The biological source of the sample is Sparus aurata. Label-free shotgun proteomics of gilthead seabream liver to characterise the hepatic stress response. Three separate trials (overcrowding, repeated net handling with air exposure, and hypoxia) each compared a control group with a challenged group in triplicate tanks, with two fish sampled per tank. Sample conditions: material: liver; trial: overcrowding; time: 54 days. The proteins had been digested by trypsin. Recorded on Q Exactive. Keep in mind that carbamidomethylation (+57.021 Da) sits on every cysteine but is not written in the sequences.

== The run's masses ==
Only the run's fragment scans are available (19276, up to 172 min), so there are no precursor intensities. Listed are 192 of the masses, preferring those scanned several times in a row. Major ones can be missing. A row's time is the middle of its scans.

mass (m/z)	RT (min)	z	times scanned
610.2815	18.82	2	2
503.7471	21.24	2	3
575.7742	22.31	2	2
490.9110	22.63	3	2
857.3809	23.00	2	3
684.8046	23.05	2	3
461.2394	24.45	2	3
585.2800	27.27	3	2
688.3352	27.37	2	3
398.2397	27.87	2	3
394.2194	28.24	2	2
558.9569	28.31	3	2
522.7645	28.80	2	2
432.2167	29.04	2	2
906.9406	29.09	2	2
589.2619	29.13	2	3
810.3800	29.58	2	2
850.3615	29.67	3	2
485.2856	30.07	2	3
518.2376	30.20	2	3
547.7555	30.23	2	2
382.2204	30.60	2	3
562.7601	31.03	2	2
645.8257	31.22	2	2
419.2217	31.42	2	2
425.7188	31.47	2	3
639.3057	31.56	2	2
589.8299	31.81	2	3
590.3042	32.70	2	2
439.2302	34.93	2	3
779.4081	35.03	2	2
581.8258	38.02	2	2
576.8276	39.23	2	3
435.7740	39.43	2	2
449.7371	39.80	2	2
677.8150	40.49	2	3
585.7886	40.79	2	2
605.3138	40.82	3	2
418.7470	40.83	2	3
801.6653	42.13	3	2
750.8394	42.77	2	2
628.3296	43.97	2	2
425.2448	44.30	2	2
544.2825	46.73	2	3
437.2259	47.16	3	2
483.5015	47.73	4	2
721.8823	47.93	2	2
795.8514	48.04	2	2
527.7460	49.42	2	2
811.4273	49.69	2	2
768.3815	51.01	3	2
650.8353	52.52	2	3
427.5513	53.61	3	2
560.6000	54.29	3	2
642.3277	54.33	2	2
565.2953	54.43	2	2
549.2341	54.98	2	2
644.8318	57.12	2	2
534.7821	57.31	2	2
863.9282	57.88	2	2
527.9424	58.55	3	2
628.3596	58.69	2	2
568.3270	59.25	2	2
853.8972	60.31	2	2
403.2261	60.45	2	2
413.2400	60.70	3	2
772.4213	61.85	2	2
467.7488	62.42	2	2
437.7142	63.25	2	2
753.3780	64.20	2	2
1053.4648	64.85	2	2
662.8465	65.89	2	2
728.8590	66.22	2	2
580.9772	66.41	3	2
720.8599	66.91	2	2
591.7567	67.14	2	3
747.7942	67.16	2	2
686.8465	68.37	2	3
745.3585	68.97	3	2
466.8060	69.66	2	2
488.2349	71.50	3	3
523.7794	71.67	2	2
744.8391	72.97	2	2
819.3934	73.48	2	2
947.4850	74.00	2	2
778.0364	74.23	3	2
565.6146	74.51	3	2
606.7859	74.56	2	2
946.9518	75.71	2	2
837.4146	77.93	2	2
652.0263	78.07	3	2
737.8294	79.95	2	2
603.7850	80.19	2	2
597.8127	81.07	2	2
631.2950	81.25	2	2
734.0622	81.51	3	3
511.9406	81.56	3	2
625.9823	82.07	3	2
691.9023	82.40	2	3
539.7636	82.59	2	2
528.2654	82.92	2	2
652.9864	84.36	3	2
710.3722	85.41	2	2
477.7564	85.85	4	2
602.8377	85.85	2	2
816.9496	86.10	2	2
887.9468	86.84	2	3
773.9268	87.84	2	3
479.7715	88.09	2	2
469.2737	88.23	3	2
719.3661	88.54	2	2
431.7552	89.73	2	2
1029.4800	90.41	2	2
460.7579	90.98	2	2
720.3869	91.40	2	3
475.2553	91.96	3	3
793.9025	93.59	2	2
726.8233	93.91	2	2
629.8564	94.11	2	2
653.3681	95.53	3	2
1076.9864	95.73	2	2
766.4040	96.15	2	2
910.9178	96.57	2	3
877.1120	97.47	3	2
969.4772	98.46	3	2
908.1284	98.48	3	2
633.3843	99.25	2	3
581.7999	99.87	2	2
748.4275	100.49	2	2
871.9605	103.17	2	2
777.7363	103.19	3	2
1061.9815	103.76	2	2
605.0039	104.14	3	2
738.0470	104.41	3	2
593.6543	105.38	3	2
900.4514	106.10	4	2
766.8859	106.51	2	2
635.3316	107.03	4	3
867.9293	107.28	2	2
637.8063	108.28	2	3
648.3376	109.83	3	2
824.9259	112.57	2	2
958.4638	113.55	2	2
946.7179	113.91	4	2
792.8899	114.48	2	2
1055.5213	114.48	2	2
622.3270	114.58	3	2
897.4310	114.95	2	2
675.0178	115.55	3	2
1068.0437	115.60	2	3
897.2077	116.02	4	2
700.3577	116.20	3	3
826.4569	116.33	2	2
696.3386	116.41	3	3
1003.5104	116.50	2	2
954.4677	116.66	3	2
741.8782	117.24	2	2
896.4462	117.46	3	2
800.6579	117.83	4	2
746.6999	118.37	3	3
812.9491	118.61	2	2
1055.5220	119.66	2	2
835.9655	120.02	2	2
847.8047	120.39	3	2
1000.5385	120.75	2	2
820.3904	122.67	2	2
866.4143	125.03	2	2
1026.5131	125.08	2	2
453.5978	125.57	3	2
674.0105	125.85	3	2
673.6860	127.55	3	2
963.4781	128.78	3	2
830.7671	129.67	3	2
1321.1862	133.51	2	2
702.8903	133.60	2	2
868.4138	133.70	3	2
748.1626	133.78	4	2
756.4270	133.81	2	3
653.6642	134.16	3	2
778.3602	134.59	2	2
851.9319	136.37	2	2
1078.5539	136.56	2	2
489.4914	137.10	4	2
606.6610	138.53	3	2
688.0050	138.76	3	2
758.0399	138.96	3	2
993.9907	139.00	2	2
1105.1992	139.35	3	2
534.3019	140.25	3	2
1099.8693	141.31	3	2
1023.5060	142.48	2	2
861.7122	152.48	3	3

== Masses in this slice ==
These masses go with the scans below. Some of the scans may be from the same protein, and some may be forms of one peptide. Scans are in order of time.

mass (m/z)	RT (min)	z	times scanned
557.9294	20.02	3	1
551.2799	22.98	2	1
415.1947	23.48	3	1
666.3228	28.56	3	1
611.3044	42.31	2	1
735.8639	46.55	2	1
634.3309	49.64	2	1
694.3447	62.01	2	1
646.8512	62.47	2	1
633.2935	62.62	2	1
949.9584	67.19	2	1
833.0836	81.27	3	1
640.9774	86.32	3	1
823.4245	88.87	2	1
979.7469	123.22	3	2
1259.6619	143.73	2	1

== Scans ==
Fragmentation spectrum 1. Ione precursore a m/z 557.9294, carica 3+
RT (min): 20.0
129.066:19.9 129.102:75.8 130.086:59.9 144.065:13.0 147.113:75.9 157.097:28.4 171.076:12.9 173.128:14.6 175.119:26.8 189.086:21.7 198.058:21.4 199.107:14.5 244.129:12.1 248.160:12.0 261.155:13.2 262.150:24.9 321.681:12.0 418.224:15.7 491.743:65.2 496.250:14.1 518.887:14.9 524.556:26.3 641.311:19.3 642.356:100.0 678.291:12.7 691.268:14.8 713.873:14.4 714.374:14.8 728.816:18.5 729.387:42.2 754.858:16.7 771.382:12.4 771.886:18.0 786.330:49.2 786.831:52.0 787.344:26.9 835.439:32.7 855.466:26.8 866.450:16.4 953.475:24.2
Ion assignments: 129.102 (a2), 130.086 (y1-NH3), 147.113 (y1), 157.097 (b2), 244.129 (b3), 321.681 (y7++), 496.250 (int. PGGGNI), 641.311 (y13++), 642.356 (y7), 729.387 (y8), 866.450 (y9), 953.475 (y10)
Sequences that fit: {"VGSM(+15.99)DNVSHSPGGGNIK": 0.99}
Protein: Microtubule-associated protein (A0A671YIS6)

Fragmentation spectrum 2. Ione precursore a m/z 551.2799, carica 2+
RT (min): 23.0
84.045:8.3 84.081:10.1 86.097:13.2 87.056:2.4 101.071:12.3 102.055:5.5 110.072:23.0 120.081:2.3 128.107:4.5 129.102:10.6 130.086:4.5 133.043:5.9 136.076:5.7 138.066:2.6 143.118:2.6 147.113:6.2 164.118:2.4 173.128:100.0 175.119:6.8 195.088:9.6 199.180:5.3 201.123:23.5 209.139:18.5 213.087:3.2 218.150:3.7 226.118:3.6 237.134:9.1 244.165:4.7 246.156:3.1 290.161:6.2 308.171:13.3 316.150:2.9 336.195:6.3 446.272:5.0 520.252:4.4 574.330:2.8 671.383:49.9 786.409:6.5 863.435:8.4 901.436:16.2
Ion assignments: 84.045 (imm. Q-NH3), 101.071 (imm. Q), 173.128 (a2), 175.119 (y1), 201.123 (b2), 213.087 (int. DP), 226.118 (int. PQ), 246.156 (y2), 316.150 (b3), 336.195 (y6++), 446.272 (y4), 574.330 (y5), 671.383 (y6), 786.409 (y7), 901.436 (y8)
Sequences that fit: {"TVDDPQTVAR": 0.99}
Protein: Complex 1 LYR protein domain-containing protein (lyrm4, A0A671WQ45)

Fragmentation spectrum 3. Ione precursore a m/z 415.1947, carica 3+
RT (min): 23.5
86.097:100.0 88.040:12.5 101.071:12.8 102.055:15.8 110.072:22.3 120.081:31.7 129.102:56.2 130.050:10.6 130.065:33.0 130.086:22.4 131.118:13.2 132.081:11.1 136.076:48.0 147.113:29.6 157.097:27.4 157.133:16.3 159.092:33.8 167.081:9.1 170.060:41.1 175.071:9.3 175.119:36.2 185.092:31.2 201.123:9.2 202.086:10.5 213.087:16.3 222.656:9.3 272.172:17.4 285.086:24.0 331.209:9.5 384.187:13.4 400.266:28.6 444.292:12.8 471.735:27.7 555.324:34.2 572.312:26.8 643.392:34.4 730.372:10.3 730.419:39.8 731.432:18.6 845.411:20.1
Ion assignments: 88.040 (imm. D), 159.092 (imm. W), 175.119 (y1), 272.172 (y2), 400.266 (y3), 471.735 (y9++), 572.312 (y5), 845.411 (y8)
Sequences that fit: {"WDPDSAGDKPR": 0.99}
Protein: Succinate dehydrogenase [ubiquinone] iron-sulfur subunit, mitochondrial (SDHB, A0A671VKF0)

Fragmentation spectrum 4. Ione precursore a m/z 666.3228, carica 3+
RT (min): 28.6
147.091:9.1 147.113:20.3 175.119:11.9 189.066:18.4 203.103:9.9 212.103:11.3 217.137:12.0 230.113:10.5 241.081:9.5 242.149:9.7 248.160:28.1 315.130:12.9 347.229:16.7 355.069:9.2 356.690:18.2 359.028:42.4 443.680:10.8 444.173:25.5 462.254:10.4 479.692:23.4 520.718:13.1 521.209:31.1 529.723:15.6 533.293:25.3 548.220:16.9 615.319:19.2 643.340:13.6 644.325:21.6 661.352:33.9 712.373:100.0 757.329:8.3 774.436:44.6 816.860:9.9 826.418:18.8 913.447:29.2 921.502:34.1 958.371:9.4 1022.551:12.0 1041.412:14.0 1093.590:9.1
Ion assignments: 147.113 (y1), 230.113 (a2), 241.081 (b2-NH3), 242.149 (int. IQ), 248.160 (y2), 315.130 (int. QAD), 347.229 (y3), 443.680 (b8-H2O++), 444.173 (b8-NH3++), 462.254 (y4), 479.692 (b9-NH3++), 529.723 (b10-H2O++), 533.293 (y5), 548.220 (b5-H2O), 643.340 (y6-H2O), 644.325 (y6-NH3), 661.352 (y6), 774.436 (y7), 816.860 (b15-H2O++), 921.502 (y8), 958.371 (b9-NH3), 1022.551 (y9), 1093.590 (y10)
Sequences that fit: {"QENGHHSNATFIQADVTK": 0.99}
Protein: phosphoethanolamine N-methyltransferase (pmt, A0A671VYI3)

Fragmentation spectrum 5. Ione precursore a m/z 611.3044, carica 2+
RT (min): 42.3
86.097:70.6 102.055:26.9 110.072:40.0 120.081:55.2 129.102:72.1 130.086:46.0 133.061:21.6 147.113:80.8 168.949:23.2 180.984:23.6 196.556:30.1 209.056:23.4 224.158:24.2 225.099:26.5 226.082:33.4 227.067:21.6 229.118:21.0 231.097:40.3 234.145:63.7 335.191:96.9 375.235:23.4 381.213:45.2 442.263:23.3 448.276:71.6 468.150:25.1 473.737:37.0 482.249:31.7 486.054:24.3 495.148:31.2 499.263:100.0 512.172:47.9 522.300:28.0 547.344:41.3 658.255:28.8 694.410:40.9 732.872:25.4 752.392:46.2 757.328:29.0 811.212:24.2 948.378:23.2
Ion assignments: none made
Sequences that fit: no peptide assigned

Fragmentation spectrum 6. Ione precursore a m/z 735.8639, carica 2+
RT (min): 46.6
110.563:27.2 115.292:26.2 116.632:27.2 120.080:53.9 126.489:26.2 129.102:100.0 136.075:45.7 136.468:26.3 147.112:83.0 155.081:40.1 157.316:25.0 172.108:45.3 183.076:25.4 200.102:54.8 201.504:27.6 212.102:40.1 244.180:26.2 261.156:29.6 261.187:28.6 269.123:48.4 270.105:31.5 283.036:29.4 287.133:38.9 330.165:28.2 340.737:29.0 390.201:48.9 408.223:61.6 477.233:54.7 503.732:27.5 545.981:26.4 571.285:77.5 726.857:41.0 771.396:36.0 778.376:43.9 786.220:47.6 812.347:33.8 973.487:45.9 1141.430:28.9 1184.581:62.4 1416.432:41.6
Ion assignments: 120.080 (imm. F), 129.102 (y1-H2O), 136.075 (imm. Y), 147.112 (y1), 172.108 (a2), 183.076 (b2-NH3), 200.102 (b2), 212.102 (int. PN), 261.156 (y2), 269.123 (b3-H2O), 270.105 (b3-NH3), 287.133 (b3), 408.223 (y3), 571.285 (y4), 726.857 (p-H2O++), 771.396 (y6), 973.487 (y8), 1184.581 (y10)
Sequences that fit: {"QASPNTTTVYFNK": 0.99}
Protein: Sideroflexin-3 (SFXN3, A0A671YSX9)

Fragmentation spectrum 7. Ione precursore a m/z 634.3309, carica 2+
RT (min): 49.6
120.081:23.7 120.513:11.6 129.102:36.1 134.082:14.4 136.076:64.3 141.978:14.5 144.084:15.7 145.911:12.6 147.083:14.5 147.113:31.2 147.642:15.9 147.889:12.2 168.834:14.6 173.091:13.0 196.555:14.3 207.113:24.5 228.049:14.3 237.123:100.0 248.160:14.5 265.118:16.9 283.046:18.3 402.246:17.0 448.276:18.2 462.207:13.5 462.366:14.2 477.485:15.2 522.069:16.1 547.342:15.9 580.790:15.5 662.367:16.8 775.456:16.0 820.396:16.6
Ion assignments: 129.102 (y1-H2O), 136.076 (imm. Y), 147.113 (y1), 237.123 (a2), 248.160 (y2), 265.118 (b2), 448.276 (y4), 547.342 (y5), 662.367 (y6), 775.456 (y7)
Sequences that fit: {"TYNNLDVTVTK": 0.99}
Protein: 5'-AMP-activated protein kinase subunit gamma-1 (PRKAG1, A0A671TH56)

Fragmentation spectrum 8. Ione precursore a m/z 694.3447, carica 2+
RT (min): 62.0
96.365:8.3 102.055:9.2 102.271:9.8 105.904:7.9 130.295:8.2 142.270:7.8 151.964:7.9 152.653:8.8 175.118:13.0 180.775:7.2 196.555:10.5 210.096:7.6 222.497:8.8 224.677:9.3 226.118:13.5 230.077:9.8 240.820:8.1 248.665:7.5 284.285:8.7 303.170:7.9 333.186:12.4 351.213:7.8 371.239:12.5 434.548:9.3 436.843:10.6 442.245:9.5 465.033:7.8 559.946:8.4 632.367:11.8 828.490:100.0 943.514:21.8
Ion assignments: 175.118 (y1), 230.077 (int. ND), 333.186 (y3), 632.367 (y6), 828.490 (y8), 943.514 (y9)
Sequences that fit: {"GSNDADPVSVISAR": 0.90}
Protein: Dipeptidyl peptidase 2 (DPP7, A0A671WS71)

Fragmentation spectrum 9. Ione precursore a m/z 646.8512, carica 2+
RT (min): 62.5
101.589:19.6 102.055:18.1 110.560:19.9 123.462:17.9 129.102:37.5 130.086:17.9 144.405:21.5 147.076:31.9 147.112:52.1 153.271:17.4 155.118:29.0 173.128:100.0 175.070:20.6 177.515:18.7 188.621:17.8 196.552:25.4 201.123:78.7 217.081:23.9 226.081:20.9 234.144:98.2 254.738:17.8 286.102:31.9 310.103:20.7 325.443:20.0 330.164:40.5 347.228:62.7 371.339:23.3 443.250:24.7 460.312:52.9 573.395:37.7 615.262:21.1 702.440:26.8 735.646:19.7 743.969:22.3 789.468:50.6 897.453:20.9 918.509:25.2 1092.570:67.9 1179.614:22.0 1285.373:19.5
Ion assignments: 102.055 (imm. E), 129.102 (y1-H2O), 130.086 (y1-NH3), 147.076 (int. SS-CO), 147.112 (y1), 173.128 (a2), 175.070 (int. SS), 201.123 (b2), 217.081 (int. SE), 234.144 (y2), 330.164 (int. SEL), 347.228 (y3), 443.250 (int. SELL), 460.312 (y4), 573.395 (y5), 702.440 (y6), 789.468 (y7), 918.509 (y8), 1092.570 (y10), 1179.614 (y11)
Sequences that fit: {"LSSSESELLISK": 0.99}
Protein: C1q domain-containing protein (A0A671X089)

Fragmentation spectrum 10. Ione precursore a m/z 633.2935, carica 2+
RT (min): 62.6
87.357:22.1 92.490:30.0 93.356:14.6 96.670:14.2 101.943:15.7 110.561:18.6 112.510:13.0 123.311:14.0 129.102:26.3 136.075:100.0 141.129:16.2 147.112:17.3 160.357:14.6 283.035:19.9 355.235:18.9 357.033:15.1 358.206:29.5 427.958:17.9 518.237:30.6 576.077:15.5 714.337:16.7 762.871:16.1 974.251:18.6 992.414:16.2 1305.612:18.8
Ion assignments: none made
Sequences that fit: unknown

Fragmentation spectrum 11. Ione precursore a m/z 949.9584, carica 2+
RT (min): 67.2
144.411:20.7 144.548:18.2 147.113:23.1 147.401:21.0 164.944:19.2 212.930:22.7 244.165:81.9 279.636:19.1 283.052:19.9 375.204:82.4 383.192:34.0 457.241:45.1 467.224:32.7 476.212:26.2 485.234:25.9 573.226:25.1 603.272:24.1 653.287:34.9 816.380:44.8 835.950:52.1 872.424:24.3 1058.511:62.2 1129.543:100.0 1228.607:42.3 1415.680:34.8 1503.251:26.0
Ion assignments: 147.113 (y1), 244.165 (y2), 457.241 (a6), 467.224 (b6-H2O), 485.234 (b6), 653.287 (b8-H2O), 816.380 (y7), 1058.511 (y9), 1129.543 (y10), 1228.607 (y11)
Sequences that fit: {"GEAGGLGEVAEINQNTDPK": 0.90}
Protein: C1q domain-containing protein (A0A671X089)

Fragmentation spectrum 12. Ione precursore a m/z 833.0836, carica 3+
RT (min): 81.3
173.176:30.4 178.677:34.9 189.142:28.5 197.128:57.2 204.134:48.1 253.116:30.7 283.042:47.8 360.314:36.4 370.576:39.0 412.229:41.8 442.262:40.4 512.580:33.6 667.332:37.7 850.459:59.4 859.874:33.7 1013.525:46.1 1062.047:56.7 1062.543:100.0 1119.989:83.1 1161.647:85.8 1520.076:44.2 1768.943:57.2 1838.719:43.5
Ion assignments: 204.134 (y2), 850.459 (y8), 1013.525 (y20++), 1062.047 (y21++), 1062.543 (y21++ 13C), 1161.647 (y11)
Sequences that fit: {"YGGPPPESAHSGAQPTIGTEIFVGK": 0.60}
Protein: Synaptotagmin binding, cytoplasmic RNA interacting protein, like (SYNCRIP, A0A671YXQ6), if the peptide is right

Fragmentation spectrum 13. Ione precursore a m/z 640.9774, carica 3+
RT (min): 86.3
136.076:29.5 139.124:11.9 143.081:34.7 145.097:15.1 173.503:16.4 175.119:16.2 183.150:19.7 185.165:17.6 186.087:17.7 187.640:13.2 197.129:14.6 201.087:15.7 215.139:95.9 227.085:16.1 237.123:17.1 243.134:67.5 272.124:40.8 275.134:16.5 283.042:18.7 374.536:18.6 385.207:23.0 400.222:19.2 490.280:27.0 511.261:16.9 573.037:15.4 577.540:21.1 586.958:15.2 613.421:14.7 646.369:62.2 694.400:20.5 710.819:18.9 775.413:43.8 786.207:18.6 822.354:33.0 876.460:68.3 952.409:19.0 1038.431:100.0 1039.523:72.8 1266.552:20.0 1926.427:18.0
Ion assignments: 136.076 (imm. Y), 143.081 (b2), 175.119 (y1), 272.124 (b3), 385.207 (b4), 822.354 (y6), 1038.431 (y8)
Sequences that fit: {"AAELVTANLSEYESHMR": 0.90}
Protein: Selenocysteine lyase (SCLY, A0A671W1B2)
Apparently also in the isolation window: LEYTEGVAMLR, charge 2, m/z 641.33; its peaks: 243.134 (b2), 490.280 (y4), 646.369 (y6), 775.413 (y7), 876.460 (y8), 1039.523 (y9)

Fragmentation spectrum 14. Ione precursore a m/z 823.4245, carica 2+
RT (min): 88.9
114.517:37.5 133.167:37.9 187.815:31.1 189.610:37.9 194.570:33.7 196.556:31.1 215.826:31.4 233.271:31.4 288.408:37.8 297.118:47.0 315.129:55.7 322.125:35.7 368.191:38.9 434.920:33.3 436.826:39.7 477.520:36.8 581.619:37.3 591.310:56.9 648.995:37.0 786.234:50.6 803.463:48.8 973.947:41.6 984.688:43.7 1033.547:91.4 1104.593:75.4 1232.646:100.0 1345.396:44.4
Ion assignments: 297.118 (b3-H2O), 315.129 (b3), 591.310 (y5), 803.463 (y7), 1033.547 (y9), 1104.593 (y10), 1232.646 (y11)
Sequences that fit: {"ENAVQATELVSLESR": 0.90}
Protein: C1q domain-containing protein (A0A671X089)

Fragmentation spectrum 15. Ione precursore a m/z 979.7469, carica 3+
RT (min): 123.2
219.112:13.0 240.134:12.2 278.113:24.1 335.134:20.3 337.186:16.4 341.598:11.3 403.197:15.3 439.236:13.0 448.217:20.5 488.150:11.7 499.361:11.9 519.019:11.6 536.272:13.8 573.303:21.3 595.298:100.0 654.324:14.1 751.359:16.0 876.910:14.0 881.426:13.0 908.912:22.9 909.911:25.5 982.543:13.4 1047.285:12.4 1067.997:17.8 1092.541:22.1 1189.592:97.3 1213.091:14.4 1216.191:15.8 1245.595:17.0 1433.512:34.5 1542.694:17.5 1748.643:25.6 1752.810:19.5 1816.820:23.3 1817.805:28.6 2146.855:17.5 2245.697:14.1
Ion assignments: 439.236 (int. PPMI), 536.272 (y4), 595.298 (y10++), 654.324 (int. PPMITN), 751.359 (y6), 1092.541 (y9), 1189.592 (y10), 1433.512 (b12), 1748.643 (b14)
Sequences that fit: {"KPDDWDEDMDGEWEPPMITNPEYK": 0.60}
Protein: Calreticulin (LOC115592024, A0A671Y4D4), if the peptide is right

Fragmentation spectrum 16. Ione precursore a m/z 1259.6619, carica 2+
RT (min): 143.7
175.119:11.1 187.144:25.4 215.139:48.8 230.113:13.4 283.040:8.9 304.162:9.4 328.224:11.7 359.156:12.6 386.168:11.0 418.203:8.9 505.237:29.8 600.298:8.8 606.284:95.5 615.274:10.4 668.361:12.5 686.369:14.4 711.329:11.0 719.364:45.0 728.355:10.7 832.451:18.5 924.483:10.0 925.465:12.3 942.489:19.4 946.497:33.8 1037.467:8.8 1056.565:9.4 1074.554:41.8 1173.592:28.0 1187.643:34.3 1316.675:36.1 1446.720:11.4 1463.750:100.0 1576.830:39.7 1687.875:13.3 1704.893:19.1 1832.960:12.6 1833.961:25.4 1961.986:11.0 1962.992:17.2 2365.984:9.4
Ion assignments: 175.119 (y1), 187.144 (a2), 215.139 (b2), 230.113 (int. TQ), 304.162 (y2), 328.224 (b3), 359.156 (int. TQE), 386.168 (int. QEQ), 418.203 (y3), 505.237 (y4), 606.284 (y5), 668.361 (b6-H2O), 686.369 (b6), 719.364 (y6), 832.451 (y7), 924.483 (b8-H2O), 925.465 (b8-NH3), 942.489 (b8), 946.497 (y8), 1074.554 (y9), 1187.643 (y10), 1316.675 (y11), 1446.720 (y12-NH3), 1463.750 (y12), 1576.830 (y13), 1687.875 (y14-NH3), 1704.893 (y14), 1832.960 (y15), 1833.961 (y15 13C), 1961.986 (y16), 1962.992 (y16 13C)
Sequences that fit: {"TIITQEQQIFELQNLITSNER": 0.99}
Protein: Fibrinogen gamma chain (FGG, A0A671YIN0)

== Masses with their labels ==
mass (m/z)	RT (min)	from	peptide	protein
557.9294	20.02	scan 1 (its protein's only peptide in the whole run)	VGSM(+15.99)DNVSHSPGGGNIK	Microtubule-associated protein (A0A671YIS6) (rests on one peptide)
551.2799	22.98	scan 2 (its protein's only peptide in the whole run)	TVDDPQTVAR	lyrm4 (rests on one peptide)
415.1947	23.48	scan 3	WDPDSAGDKPR	SDHB
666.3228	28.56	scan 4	QENGHHSNATFIQADVTK	pmt
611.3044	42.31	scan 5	unknown	-
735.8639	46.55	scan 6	QASPNTTTVYFNK	SFXN3
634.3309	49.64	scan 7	TYNNLDVTVTK	PRKAG1
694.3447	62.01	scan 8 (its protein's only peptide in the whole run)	GSNDADPVSVISAR	DPP7 (rests on one peptide)
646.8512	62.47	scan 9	LSSSESELLISK	C1q domain-containing protein (A0A671X089)
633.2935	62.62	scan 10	unknown	-
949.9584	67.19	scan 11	GEAGGLGEVAEINQNTDPK	C1q domain-containing protein (A0A671X089)
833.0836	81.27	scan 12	YGGPPPESAHSGAQPTIGTEIFVGK (uncertain)	SYNCRIP, if the peptide is right
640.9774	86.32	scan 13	AAELVTANLSEYESHMR	SCLY
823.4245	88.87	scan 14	ENAVQATELVSLESR	C1q domain-containing protein (A0A671X089)
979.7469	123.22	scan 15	KPDDWDEDMDGEWEPPMITNPEYK (uncertain)	Calreticulin (A0A671Y4D4), if the peptide is right
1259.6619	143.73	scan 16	TIITQEQQIFELQNLITSNER	FGG

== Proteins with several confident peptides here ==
- Scans 9, 11 and 14: 3 peptides of C1q domain-containing protein (A0A671X089). These scans cover residues 21-39, 117-128 and 207-221 of its 395 residues.